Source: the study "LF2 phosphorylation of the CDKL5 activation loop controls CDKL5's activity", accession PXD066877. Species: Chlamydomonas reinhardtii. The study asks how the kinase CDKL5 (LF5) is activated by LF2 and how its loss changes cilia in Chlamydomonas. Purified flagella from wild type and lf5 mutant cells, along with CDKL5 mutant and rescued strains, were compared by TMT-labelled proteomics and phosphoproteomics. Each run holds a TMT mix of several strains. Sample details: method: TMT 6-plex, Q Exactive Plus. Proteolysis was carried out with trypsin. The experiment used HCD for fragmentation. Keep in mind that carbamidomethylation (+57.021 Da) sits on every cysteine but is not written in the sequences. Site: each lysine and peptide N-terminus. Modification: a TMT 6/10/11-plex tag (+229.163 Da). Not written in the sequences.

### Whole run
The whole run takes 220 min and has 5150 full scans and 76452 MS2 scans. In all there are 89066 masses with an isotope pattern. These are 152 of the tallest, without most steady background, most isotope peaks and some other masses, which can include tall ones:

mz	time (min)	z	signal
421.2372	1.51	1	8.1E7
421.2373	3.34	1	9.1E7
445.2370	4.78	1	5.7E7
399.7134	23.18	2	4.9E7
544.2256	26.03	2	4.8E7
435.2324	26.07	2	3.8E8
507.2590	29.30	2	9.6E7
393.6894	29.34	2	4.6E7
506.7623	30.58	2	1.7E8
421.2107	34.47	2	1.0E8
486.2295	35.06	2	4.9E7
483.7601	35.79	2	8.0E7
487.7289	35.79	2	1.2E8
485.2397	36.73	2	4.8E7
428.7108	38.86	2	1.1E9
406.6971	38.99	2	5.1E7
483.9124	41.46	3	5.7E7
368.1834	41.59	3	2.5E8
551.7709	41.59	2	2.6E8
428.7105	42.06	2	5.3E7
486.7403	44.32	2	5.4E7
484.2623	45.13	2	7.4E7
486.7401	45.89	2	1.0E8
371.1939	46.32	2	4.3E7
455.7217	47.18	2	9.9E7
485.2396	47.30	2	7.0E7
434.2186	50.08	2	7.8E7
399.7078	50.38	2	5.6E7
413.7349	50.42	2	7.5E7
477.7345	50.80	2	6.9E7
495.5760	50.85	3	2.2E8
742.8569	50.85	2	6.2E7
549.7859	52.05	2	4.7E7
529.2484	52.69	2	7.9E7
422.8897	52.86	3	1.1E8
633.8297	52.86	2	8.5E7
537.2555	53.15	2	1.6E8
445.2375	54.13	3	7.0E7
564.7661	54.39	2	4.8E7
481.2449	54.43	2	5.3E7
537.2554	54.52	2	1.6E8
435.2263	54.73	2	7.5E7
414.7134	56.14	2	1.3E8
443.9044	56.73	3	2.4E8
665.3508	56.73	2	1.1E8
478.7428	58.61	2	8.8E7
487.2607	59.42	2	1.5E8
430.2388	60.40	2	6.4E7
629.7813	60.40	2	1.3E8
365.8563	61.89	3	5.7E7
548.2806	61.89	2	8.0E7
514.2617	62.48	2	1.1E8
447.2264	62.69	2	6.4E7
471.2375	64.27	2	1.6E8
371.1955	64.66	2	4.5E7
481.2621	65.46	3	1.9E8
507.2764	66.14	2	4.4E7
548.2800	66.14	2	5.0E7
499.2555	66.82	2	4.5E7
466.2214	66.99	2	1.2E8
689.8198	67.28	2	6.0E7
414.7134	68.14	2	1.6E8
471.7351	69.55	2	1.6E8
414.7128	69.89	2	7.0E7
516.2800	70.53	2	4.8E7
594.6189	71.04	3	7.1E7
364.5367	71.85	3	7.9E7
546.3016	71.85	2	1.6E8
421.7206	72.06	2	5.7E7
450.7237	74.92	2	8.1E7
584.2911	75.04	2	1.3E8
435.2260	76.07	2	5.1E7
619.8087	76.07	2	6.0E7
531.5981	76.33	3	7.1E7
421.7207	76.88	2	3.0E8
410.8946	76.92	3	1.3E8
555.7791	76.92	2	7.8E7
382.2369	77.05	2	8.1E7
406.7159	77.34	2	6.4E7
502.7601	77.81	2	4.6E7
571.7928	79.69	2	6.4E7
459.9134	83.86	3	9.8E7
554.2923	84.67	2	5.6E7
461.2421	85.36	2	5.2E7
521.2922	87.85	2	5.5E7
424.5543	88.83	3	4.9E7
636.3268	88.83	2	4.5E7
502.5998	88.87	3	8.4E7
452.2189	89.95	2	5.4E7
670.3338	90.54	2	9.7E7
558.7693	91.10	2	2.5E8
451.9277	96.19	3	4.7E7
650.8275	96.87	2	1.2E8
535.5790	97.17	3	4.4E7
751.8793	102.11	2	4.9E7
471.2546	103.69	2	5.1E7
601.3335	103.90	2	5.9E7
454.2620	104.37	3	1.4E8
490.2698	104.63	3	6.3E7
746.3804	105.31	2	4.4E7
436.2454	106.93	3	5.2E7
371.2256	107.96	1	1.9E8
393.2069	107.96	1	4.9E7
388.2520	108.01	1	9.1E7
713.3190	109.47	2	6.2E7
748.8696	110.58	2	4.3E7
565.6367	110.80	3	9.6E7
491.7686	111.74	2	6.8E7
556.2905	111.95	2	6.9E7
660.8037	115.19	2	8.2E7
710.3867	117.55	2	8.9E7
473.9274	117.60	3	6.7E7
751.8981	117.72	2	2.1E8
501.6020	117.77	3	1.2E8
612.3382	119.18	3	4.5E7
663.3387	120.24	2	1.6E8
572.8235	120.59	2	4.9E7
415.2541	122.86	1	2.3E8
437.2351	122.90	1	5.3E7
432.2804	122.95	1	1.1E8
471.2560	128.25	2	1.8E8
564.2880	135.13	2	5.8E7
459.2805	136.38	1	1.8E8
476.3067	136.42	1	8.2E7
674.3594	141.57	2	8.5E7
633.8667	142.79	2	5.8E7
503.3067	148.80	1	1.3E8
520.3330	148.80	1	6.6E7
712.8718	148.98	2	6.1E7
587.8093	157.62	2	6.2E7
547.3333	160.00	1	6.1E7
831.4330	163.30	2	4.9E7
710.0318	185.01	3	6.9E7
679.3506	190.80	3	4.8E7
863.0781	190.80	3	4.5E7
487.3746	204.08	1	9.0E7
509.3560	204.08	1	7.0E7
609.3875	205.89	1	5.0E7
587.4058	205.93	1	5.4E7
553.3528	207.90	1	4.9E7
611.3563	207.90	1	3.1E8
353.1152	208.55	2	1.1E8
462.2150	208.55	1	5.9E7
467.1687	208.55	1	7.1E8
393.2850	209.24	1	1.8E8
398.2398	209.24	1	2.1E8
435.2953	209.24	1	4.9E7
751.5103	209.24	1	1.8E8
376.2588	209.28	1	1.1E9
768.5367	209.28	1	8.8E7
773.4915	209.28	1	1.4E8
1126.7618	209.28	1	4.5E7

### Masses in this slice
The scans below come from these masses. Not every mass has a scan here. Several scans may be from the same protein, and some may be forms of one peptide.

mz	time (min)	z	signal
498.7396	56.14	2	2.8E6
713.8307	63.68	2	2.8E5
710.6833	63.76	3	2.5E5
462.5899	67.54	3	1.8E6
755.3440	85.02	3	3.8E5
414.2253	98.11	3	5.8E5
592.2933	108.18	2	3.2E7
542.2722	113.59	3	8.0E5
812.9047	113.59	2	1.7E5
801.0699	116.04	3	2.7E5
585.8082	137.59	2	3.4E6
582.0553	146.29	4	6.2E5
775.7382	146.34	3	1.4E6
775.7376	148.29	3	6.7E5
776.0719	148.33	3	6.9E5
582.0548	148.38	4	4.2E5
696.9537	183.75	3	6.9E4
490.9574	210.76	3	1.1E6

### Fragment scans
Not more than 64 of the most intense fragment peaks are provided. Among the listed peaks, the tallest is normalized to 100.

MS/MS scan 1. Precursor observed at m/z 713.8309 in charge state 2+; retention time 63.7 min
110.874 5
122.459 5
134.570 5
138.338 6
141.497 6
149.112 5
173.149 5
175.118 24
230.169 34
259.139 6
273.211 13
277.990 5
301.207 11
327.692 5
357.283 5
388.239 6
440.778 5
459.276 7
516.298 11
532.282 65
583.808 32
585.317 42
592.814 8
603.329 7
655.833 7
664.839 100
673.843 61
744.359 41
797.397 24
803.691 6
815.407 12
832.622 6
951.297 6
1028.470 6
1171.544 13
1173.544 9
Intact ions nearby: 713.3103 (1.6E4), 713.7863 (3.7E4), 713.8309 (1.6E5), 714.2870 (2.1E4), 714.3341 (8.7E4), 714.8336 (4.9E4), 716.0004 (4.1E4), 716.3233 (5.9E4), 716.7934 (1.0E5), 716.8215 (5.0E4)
Fragment assignments:
ion	m/z
y1 +R	175.12
y4 +QQT	532.28
y6 +PD	744.36
b1 +A	301.21
b2 +S	388.24
b3 +A	459.28
b4 +G	516.30
y2-NH3	259.14
y10-H3PO4	1028.47
b5-H3PO4	585.32
b7-H3PO4	797.40
a1	273.21
precursor-H3PO4²⁺	664.84
cleaved tag	230.17
Best candidate: ASAGS(ph)PDQQTR (99%)

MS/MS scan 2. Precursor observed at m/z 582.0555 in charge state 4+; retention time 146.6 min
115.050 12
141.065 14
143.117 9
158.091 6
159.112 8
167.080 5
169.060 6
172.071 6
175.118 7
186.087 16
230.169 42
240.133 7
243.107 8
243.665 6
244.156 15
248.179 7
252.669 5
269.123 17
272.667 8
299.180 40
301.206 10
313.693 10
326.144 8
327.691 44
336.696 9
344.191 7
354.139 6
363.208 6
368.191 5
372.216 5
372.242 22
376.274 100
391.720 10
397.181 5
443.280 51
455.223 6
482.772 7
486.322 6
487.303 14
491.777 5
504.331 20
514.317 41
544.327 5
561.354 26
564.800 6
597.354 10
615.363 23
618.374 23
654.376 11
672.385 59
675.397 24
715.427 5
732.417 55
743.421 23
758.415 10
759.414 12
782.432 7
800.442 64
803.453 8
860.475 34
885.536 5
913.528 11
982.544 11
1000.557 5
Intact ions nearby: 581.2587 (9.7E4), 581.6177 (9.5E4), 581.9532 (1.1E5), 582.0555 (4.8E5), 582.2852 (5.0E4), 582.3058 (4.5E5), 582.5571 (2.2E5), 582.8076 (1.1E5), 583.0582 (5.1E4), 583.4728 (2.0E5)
Fragment assignments:
ion	m/z
y1 +K	376.27
y2 +Q	504.33
y2²⁺	252.67
y3 +G	561.35
y4 +G	618.37
y5 +G	675.40
y6 +G	732.42
y7 +A	803.45
y8 +G	860.48
b1 +A	301.21
b2 +A	372.24
b3 +A	443.28
b4 +A	514.32
b5 +T	615.36
b6 +G	672.39
b7 +A	743.42
b8 +G	800.44
b9 +L	913.53
b10 +S	1000.56
y2-H2O	486.32
y2-NH3	487.30
y2-NH3²⁺	244.16
y3-NH3	544.33
y3-NH3²⁺	272.67
y11-H3PO4²⁺	564.80
b5-H2O	597.35
b6-H2O	654.38
b8-H2O	782.43
b10-H2O	982.54
a7	715.43
a9	885.54
GG internal	115.05
GQ-CO internal	158.09
GGG internal	172.07
GQ internal	186.09
GQG internal	243.11
cleaved tag	230.17
Best candidate: AAAATGAGLSVT(ph)GQGAGGGGQK (70%) or AAAATGAGLS(ph)VTGQGAGGGGQK (30%)
The doubt is over which residue is modified.

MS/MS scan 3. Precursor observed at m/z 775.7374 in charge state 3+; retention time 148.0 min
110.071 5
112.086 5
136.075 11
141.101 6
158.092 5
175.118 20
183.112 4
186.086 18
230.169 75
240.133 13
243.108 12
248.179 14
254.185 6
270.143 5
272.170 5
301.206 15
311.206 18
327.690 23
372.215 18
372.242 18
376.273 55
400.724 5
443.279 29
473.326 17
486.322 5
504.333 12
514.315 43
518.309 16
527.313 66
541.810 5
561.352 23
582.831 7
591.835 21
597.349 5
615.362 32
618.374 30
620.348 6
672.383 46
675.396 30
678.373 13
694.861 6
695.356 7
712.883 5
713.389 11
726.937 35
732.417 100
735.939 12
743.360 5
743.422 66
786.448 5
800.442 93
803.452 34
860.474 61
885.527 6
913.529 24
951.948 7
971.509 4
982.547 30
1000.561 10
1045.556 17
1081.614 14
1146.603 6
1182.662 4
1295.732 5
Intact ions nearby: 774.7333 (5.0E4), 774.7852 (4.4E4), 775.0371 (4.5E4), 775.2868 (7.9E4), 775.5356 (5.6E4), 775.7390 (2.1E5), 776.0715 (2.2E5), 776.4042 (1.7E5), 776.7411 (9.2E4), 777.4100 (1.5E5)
Fragment assignments:
ion	m/z
y1 +K	376.27
y2 +Q	504.33
y3 +G	561.35
y4 +G	618.37
y5 +G	675.40
y6 +G	732.42
y7 +A	803.45
y8 +G	860.47
y10 +GQ	1045.56
y11 +T	1146.60
b1 +A	301.21
b2 +A	372.24
b3 +A	443.28
b4 +A	514.32
b5 +T	615.36
b6 +G	672.38
b7 +A	743.42
b8 +G	800.44
b9 +L	913.53
y2-H2O	486.32
y9-NH3	971.51
b5-H2O	597.35
b10-H3PO4	982.55
b11-H3PO4	1081.61
b12-H3PO4	1182.66
a9	885.53
GQ-CO internal	158.09
GQ internal	186.09
GQG internal	243.11
cleaved tag	230.17
Best candidate: AAAATGAGLS(ph)VTGQGAGGGGQK (90%) or AAAATGAGLSVT(ph)GQGAGGGGQK (5%)
The doubt is over which residue is modified.

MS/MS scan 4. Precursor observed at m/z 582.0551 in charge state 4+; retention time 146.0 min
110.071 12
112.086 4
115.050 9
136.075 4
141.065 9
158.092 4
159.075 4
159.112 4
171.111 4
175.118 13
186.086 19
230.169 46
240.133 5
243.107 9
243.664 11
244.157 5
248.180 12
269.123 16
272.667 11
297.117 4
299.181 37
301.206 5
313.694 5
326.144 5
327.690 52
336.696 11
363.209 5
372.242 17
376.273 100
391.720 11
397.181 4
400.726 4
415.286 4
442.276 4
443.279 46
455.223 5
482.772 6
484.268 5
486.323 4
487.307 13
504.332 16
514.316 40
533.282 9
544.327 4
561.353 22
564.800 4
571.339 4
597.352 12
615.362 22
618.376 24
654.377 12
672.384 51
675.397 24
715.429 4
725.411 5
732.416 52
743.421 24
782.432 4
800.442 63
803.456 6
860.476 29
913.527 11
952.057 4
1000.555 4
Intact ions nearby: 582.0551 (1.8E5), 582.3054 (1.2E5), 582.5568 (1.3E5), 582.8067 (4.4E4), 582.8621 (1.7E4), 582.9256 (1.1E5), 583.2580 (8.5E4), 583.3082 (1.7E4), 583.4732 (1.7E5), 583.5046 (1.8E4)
Same neutral mass as scan 3, in a different charge state, but 2 min earlier. A modification may sit on another residue here, which would move the fragments between the two sites. Shared peaks include scan 3's y1, y2, y3, y4, y5, y6, y7 and y8.
Fragment assignments:
ion	m/z
y1 +K	376.27
y2 +Q	504.33
y3 +G	561.35
y4 +G	618.38
y5 +G	675.40
y6 +G	732.42
y7 +A	803.46
y8 +G	860.48
b1 +A	301.21
b2 +A	372.24
b3 +A	443.28
b4 +A	514.32
b5 +T	615.36
b6 +G	672.38
b7 +A	743.42
b8 +G	800.44
b9 +L	913.53
b10 +S	1000.56
y2-H2O	486.32
y2-NH3	487.31
y2-NH3²⁺	244.16
y3-NH3	544.33
y3-NH3²⁺	272.67
y11-H3PO4²⁺	564.80
b5-H2O	597.35
b6-H2O	654.38
b7-H2O	725.41
b8-H2O	782.43
a3	415.29
a7	715.43
GG internal	115.05
TG-H2O internal	141.07
GQ-CO internal	158.09
TG internal	159.08
GL internal	171.11
GQ internal	186.09
GQG internal	243.11
cleaved tag	230.17
Best candidate: AAAATGAGLSVT(ph)GQGAGGGGQK (90%) or AAAATGAGLS(ph)VTGQGAGGGGQK (5%)
The doubt is over which residue is modified.

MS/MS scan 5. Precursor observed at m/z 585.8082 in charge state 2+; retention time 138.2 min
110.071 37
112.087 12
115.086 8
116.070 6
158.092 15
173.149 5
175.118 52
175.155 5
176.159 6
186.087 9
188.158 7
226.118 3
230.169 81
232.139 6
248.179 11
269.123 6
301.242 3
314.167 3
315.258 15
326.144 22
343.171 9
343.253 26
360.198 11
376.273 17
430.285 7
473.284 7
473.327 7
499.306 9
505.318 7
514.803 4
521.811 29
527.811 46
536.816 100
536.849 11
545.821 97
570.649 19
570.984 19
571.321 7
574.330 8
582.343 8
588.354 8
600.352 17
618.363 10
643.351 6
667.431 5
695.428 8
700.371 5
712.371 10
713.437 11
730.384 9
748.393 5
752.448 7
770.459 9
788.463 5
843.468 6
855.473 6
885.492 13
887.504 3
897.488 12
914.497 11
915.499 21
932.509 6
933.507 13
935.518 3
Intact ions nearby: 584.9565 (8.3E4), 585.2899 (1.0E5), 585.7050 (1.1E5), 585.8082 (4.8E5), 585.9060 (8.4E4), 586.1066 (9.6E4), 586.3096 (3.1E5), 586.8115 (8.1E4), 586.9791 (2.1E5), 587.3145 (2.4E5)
Fragment assignments:
ion	m/z
y1 +R	175.12
y3 +GQ	360.20
y4 +L	473.28
y5 +T	574.33
b1 +L	343.25
b2 +S	430.29
y1-NH3	158.09
y3-NH3	343.17
y6-H3PO4	643.35
y7-H3PO4	730.38
b3-H3PO4	499.31
b4-H3PO4	600.35
b5-H3PO4	713.44
b6-H3PO4	770.46
a1	315.26
precursor-H3PO4²⁺	536.82
R-NH3 immonium	112.09
cleaved tag	230.17
Best candidate: LSS(ph)TLGQR (95%)

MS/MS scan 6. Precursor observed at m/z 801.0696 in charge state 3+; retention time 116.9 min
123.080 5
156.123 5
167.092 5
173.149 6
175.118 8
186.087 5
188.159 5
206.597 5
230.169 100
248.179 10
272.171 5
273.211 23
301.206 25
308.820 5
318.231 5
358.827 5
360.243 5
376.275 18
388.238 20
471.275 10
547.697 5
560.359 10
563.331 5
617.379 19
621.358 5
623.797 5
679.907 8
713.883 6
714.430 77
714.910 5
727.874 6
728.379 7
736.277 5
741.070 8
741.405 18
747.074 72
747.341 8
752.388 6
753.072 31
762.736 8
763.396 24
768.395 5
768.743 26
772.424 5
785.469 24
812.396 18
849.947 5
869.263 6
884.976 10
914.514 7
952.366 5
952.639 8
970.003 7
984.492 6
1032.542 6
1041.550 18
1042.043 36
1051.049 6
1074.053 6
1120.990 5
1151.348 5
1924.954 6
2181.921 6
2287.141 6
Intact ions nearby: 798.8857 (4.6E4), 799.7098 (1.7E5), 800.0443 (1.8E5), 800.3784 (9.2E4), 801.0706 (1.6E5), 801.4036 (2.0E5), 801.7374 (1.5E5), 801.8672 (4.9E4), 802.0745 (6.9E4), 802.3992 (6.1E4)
Fragment assignments:
ion	m/z
y1 +K	376.28
y3 +PS	560.36
y4 +G	617.38
y5 +P	714.43
y6 +A	785.47
y7 +E	914.51
y9²⁺ +SK	679.91
y10²⁺ +S(ph)	763.40
b1 +A	301.21
b2 +S	388.24
y3-NH3²⁺	272.17
y11-NH3²⁺	812.40
y13-H3PO4²⁺	884.98
b3-CH4SO	471.28
a1	273.21
a2	360.24
cleaved tag	230.17
Best candidate: ASM(ox)PEDS(ph)SKEAPGPSK (80%) or ASM(ox)PEDSS(ph)KEAPGPSK (15%)
The doubt is over which residue is modified.

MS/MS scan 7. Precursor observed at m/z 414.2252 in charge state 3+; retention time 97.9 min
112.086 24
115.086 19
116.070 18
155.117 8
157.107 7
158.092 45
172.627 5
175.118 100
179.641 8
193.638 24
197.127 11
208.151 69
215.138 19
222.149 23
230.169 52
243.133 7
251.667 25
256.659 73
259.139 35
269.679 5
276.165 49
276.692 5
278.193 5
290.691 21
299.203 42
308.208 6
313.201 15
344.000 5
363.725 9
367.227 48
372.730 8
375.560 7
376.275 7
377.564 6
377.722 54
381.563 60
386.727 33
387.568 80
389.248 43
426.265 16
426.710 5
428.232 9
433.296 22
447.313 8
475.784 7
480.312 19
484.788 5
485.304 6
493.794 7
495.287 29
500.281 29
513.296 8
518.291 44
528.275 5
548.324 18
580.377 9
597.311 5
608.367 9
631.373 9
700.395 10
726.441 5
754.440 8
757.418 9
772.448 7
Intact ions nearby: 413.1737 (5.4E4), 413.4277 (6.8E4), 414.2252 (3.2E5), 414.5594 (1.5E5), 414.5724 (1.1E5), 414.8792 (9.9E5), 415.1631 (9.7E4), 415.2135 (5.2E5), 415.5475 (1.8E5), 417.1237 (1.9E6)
Fragment assignments:
ion	m/z
y1 +R	175.12
y2 +T	276.17
y3 +I	389.25
y4 +E	518.29
y5 +L	631.37
b1²⁺ +R	193.64
b2²⁺ +G	222.15
b5²⁺ +S(ph)LE	426.71
y1-H2O	157.11
y1-NH3	158.09
y2-NH3	259.14
y4-H2O	500.28
y6-H3PO4	700.40
y7-H3PO4	757.42
b2-NH3	426.27
b3-H3PO4²⁺	256.66
b4-H3PO4²⁺	313.20
b5-H3PO4	754.44
b5-H3PO4²⁺	377.72
b7-H3PO4²⁺	484.79
precursor-H3PO4³⁺	381.56
IT-H2O internal	197.13
IT internal	215.14
LE internal	243.13
R-NH3 immonium	112.09
cleaved tag	230.17
Best candidate: RGS(ph)LEITR (99%)

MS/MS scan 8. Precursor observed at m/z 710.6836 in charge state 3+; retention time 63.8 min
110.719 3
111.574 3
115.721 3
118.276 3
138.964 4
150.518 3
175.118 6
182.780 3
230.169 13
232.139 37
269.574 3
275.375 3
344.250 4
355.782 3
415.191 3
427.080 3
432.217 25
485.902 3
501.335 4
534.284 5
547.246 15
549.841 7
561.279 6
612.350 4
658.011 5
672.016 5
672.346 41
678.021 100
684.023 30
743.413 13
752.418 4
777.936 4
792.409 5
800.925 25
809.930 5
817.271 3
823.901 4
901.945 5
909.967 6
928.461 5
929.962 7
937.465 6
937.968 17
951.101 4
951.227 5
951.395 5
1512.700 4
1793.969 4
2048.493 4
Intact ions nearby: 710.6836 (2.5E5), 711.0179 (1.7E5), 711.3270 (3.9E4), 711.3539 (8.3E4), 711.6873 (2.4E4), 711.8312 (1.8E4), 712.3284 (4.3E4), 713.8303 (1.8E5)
Fragment assignments: none made
Best candidate: no reliable match

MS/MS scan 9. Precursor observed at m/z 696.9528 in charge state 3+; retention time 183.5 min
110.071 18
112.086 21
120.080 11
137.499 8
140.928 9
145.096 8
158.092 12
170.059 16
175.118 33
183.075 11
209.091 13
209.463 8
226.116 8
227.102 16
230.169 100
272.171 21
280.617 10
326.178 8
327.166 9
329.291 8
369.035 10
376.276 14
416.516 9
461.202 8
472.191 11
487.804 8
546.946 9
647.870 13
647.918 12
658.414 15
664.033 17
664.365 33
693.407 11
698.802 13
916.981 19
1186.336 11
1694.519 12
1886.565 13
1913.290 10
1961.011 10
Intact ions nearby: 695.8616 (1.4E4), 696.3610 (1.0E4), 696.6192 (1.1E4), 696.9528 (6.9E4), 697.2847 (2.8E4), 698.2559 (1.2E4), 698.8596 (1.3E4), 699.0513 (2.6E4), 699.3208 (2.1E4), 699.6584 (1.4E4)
Fragment assignments: none made
Best candidate: not identified

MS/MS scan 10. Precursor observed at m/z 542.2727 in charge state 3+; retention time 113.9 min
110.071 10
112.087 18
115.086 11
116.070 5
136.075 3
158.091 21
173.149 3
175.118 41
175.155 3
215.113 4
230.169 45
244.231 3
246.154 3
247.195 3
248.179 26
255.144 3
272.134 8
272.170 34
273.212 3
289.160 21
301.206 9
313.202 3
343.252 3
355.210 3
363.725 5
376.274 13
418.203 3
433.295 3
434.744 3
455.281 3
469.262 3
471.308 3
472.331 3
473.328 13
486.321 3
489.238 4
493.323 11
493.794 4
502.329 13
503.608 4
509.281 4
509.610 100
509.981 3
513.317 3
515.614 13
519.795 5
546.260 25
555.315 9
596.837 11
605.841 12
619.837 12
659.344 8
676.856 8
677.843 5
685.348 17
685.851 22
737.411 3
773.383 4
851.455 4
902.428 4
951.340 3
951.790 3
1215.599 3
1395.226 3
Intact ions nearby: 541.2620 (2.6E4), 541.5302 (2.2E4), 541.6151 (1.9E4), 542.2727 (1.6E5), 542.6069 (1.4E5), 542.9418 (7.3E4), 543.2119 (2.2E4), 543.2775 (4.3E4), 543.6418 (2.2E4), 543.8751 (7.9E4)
Fragment assignments:
ion	m/z
y1 +R	175.12
y3 +GG	289.16
y4 +E	418.20
y5 +A	489.24
y6 +G	546.26
y7 +L	659.34
y8 +N	773.38
y9 +E	902.43
b1 +L	343.25
y1-NH3	158.09
y2-NH3	215.11
y3-NH3	272.13
b4-H3PO4²⁺	313.20
b6-H3PO4²⁺	434.74
b8-H3PO4²⁺	519.80
b9-H3PO4²⁺	555.32
b10-H3PO4²⁺	619.84
b12-H3PO4²⁺	676.86
precursor-H3PO4³⁺	509.61
R-NH3 immonium	112.09
cleaved tag	230.17
Best candidate: LGS(ph)RENLGAEGGR (99%)

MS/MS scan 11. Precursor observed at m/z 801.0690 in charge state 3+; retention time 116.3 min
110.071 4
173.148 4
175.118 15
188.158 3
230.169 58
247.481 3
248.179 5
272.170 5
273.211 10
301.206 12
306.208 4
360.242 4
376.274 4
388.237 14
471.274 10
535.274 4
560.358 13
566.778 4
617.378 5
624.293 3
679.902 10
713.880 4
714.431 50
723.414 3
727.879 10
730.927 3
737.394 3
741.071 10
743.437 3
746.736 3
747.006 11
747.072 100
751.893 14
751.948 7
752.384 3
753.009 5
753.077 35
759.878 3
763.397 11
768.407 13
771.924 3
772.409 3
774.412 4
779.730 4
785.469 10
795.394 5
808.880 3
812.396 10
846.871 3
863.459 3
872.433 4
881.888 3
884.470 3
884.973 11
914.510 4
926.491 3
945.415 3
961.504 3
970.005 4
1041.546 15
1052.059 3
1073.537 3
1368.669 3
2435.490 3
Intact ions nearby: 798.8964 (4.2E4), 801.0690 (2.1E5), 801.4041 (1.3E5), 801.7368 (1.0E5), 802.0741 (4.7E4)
Fragment assignments:
ion	m/z
y1 +K	376.27
y3 +PS	560.36
y4 +G	617.38
y5 +P	714.43
y6 +A	785.47
y7 +E	914.51
y9²⁺ +SK	679.90
y10²⁺ +S(ph)	763.40
b1 +A	301.21
b2 +S	388.24
b3 +M(ox)	535.27
y3-NH3²⁺	272.17
y11-H3PO4²⁺	771.92
y11-NH3²⁺	812.40
y13-H3PO4²⁺	884.97
b3-CH4SO	471.27
b7-H3PO4	945.42
b10-H3PO4²⁺	759.88
b13-H3PO4²⁺	872.43
a1	273.21
a2	360.24
precursor-H3PO4³⁺	768.41
precursor-CH4SO³⁺	779.73
precursor-NH3³⁺	795.39
cleaved tag	230.17
Best candidate: ASM(ox)PEDS(ph)SKEAPGPSK (95%)

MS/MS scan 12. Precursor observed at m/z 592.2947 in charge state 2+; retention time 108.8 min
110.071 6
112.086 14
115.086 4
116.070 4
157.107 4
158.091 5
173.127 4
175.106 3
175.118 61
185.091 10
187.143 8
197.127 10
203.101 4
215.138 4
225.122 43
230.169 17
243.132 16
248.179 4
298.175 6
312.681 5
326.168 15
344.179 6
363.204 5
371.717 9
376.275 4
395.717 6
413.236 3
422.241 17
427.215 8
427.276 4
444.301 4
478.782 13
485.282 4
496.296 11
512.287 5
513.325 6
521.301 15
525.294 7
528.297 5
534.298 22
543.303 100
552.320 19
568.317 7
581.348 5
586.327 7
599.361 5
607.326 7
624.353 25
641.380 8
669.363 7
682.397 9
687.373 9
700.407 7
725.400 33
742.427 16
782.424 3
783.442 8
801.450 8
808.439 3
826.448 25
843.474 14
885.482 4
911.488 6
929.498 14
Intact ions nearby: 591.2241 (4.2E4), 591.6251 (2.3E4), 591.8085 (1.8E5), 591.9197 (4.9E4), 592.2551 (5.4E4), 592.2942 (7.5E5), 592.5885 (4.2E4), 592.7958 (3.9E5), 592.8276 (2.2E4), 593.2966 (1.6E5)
Fragment assignments: none made
Best candidate: no reliable match

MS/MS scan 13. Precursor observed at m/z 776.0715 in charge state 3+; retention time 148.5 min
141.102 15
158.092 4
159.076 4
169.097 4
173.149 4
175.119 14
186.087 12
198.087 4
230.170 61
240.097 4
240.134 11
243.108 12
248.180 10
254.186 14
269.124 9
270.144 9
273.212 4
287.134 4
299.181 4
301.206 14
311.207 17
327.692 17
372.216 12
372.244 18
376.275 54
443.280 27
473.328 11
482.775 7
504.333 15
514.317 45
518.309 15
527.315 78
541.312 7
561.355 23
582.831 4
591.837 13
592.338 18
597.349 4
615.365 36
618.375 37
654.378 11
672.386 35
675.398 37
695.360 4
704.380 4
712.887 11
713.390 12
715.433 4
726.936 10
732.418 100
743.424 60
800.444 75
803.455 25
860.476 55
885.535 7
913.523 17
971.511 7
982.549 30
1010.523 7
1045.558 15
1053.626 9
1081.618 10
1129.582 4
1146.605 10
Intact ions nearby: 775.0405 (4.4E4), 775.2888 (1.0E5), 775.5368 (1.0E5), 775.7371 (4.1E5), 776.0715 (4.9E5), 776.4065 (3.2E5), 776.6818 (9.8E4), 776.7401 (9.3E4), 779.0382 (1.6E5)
Fragment assignments:
ion	m/z
y1 +K	376.28
y2 +Q	504.33
y3 +G	561.36
y4 +G	618.38
y5 +G	675.40
y6 +G	732.42
y7 +A	803.46
y8 +G	860.48
y10 +GQ	1045.56
y11 +T	1146.61
b1 +A	301.21
b2 +A	372.24
b3 +A	443.28
b4 +A	514.32
b5 +T	615.37
b6 +G	672.39
b7 +A	743.42
b8 +G	800.44
b9 +L	913.52
y9-NH3	971.51
y11-NH3	1129.58
b5-H2O	597.35
b6-H2O	654.38
b10-H3PO4	982.55
b11-H3PO4	1081.62
a1	273.21
a7	715.43
a9	885.54
GQ-CO internal	158.09
TG internal	159.08
GQ internal	186.09
GQG internal	243.11
TGQ-H2O internal	269.12
TGQ internal	287.13
cleaved tag	230.17
Best candidate: AAAATGAGLS(ph)VTGQGAGGGGQK selected as M+1 (99%)

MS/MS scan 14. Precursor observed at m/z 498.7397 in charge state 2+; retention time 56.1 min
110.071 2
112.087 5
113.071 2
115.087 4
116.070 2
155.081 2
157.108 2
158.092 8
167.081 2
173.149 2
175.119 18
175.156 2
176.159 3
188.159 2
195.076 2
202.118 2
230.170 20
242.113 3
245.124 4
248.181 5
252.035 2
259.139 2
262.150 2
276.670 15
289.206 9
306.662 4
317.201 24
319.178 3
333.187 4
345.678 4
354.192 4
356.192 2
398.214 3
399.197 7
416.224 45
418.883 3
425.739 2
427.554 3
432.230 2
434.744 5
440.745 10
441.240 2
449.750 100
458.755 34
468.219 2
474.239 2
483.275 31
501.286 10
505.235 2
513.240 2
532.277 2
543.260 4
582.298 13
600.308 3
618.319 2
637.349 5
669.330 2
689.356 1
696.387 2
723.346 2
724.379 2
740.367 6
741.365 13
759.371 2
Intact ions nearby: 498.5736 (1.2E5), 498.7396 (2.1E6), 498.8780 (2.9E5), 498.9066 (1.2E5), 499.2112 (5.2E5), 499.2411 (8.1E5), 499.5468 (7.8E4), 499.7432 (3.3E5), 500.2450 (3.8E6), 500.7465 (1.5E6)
Fragment assignments:
ion	m/z
y1 +R	175.12
y2 +S	262.15
y4 +PG	416.22
b1 +S	317.20
y1-H2O	157.11
y1-NH3	158.09
y2-NH3	245.12
y4-H2O	398.21
y4-NH3	399.20
y6-H3PO4	582.30
b3-H3PO4	483.28
b5-H3PO4	637.35
b6-H3PO4	724.38
a1	289.21
precursor-H3PO4²⁺	449.75
PG internal	155.08
PGS internal	242.11
R-NH3 immonium	112.09
cleaved tag	230.17
Best candidate: SPS(ph)PGSR (90%)

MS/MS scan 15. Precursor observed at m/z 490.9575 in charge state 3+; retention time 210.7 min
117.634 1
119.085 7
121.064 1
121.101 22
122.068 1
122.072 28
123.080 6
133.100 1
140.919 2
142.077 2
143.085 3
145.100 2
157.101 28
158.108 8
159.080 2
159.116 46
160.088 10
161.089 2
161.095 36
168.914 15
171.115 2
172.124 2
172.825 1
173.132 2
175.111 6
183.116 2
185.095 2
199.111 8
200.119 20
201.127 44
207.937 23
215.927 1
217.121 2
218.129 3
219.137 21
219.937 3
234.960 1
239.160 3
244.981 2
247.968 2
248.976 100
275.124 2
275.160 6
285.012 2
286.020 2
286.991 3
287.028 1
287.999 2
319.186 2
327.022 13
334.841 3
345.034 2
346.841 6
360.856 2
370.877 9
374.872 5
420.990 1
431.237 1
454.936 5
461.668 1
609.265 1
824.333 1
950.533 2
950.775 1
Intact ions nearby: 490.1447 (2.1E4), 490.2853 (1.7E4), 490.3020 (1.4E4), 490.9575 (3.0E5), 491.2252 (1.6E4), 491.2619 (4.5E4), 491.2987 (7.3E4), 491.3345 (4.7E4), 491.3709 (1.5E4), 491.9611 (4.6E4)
Fragment assignments: none made
Best candidate: not identified

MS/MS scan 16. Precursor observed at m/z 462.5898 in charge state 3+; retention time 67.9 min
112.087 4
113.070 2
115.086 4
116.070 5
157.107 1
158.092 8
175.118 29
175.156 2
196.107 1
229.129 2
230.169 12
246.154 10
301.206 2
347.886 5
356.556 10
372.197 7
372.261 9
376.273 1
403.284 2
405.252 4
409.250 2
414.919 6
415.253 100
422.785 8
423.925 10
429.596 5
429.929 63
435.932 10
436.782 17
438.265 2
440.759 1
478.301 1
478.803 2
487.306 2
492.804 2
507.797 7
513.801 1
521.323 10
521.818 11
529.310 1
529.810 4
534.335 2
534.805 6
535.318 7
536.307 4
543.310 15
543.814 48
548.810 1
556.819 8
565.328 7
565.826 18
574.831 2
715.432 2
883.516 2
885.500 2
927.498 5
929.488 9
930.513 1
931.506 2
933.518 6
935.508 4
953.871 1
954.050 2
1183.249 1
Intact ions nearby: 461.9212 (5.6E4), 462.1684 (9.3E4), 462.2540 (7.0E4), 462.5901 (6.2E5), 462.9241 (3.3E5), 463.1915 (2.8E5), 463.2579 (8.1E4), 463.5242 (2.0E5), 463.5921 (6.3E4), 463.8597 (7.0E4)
Fragment assignments: none made
Best candidate: none found

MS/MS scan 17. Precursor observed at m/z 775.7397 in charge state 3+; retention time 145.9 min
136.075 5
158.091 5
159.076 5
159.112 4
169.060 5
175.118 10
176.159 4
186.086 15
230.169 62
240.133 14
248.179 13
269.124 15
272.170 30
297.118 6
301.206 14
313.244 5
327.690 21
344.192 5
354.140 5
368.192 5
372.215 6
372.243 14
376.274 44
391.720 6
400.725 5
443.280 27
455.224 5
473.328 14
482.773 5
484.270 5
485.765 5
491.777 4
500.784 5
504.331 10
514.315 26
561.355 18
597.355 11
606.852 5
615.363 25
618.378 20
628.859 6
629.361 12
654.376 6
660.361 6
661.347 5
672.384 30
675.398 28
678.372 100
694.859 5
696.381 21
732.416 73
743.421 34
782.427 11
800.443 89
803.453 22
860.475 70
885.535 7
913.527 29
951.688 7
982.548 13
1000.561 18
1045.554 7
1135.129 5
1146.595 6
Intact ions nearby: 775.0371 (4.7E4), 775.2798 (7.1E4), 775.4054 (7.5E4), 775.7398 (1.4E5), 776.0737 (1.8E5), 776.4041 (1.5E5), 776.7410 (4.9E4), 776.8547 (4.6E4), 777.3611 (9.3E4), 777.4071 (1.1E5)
The same neutral mass as scan 4, at another charge and at about the same time. Shared peaks include that scan's y1, y2, y3, y4, y5, y6, y7 and y8.
Fragment assignments:
ion	m/z
y1 +K	376.27
y2 +Q	504.33
y3 +G	561.36
y4 +G	618.38
y5 +G	675.40
y6 +G	732.42
y7 +A	803.45
y8 +G	860.48
y10 +GQ	1045.55
b1 +A	301.21
b2 +A	372.24
b3 +A	443.28
b4 +A	514.32
b5 +T	615.36
b6 +G	672.38
b7 +A	743.42
b8 +G	800.44
b9 +L	913.53
b10 +S	1000.56
b5-H2O	597.36
b6-H2O	654.38
b8-H2O	782.43
b10-H2O	982.55
a9	885.54
GQ-CO internal	158.09
TG internal	159.08
GQ internal	186.09
cleaved tag	230.17
Best candidate: AAAATGAGLSVT(ph)GQGAGGGGQK (70%) or AAAATGAGLS(ph)VTGQGAGGGGQK (30%)
The doubt is over which residue is modified.

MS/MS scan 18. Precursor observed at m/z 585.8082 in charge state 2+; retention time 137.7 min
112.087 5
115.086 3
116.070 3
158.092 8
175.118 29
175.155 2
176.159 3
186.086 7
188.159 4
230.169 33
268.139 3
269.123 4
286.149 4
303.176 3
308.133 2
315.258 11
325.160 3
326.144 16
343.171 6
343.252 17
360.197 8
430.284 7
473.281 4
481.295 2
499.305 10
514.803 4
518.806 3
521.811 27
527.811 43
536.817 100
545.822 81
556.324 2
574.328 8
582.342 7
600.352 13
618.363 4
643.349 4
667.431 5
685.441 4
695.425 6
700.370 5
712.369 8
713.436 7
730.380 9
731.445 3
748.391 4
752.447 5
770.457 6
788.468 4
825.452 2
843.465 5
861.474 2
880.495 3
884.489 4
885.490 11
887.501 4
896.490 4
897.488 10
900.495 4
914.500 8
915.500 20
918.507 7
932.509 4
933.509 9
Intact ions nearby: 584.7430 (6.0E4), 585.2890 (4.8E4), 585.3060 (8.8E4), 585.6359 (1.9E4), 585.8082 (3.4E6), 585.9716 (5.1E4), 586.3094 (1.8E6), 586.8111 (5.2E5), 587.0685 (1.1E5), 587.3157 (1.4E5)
Same precursor as scan 5. Shared peaks include that scan's b1, b2, y1, y3, y4 and y5.
Fragment assignments:
ion	m/z
y1 +R	175.12
y2 +Q	303.18
y3 +G	360.20
y4 +L	473.28
y5 +T	574.33
b1 +L	343.25
b2 +S	430.28
y1-NH3	158.09
y2-NH3	286.15
y3-NH3	343.17
y6-H3PO4	643.35
y7-H3PO4	730.38
b3-H3PO4	499.31
b4-H3PO4	600.35
b5-H3PO4	713.44
b6-H3PO4	770.46
a1	315.26
precursor-H3PO4²⁺	536.82
R-NH3 immonium	112.09
cleaved tag	230.17
Best candidate: LSS(ph)TLGQR (95%)

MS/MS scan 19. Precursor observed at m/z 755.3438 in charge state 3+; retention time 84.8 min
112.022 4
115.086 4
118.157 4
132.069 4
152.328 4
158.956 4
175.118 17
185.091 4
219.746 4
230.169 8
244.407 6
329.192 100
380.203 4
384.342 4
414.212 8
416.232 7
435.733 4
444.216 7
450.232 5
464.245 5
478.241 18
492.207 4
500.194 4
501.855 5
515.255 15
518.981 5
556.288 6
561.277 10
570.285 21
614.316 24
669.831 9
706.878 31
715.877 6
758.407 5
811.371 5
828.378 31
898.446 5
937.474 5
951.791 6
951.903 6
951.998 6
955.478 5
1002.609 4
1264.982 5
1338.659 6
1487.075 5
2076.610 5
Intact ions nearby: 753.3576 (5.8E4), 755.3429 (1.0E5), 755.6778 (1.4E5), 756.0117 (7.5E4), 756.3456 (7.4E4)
Fragment assignments: none made
Best candidate: unassigned

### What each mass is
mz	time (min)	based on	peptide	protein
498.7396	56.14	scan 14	SPS(ph)PGSR	Uncharacterized protein (A0A2K3D5V4)
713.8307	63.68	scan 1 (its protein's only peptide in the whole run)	ASAGS(ph)PDQQTR	Uncharacterized protein (A0A2K3DR94) (rests on one peptide)
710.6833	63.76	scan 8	not assigned	-
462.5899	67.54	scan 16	not assigned	-
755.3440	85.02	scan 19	not assigned	-
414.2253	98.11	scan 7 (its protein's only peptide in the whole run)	RGS(ph)LEITR	Uncharacterized protein (A0A2K3DGX0) (rests on one peptide)
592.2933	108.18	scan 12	not assigned	-
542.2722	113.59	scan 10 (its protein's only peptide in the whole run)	LGS(ph)RENLGAEGGR	Peptidase M14 domain-containing protein (A0A2K3CZS5) (rests on one peptide)
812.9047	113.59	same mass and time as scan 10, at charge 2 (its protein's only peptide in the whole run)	LGS(ph)RENLGAEGGR	Peptidase M14 domain-containing protein (A0A2K3CZS5) (rests on one peptide)
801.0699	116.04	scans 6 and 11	ASM(ox)PEDS(ph)SKEAPGPSK	DRC2
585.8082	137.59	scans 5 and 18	LSS(ph)TLGQR	Uncharacterized protein (A0A2K3D5V4)
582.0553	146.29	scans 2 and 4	AAAATGAGLSVT(ph)GQGAGGGGQK (site uncertain)	DRC2
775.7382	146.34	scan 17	AAAATGAGLSVT(ph)GQGAGGGGQK (site uncertain)	DRC2
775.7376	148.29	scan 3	AAAATGAGLS(ph)VTGQGAGGGGQK (site uncertain)	DRC2
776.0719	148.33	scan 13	AAAATGAGLS(ph)VTGQGAGGGGQK selected as M+1	DRC2
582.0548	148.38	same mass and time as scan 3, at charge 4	AAAATGAGLS(ph)VTGQGAGGGGQK (site uncertain)	DRC2
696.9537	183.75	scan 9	not assigned	-
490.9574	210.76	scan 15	not assigned	-

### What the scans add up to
- Scans 2, 3, 4, 6, 11, 13 and 17: 2 peptides of Dynein regulatory complex subunit 2 (DRC2, A8JB22). These scans cover residues 414-429 and 540-561 of its 573 residues.
- Scans 5, 14 and 18: 2 peptides of Uncharacterized protein (CHLRE_12g555950v5, A0A2K3D5V4). These scans cover residues 203-209 and 1473-1480 of its 4757 residues.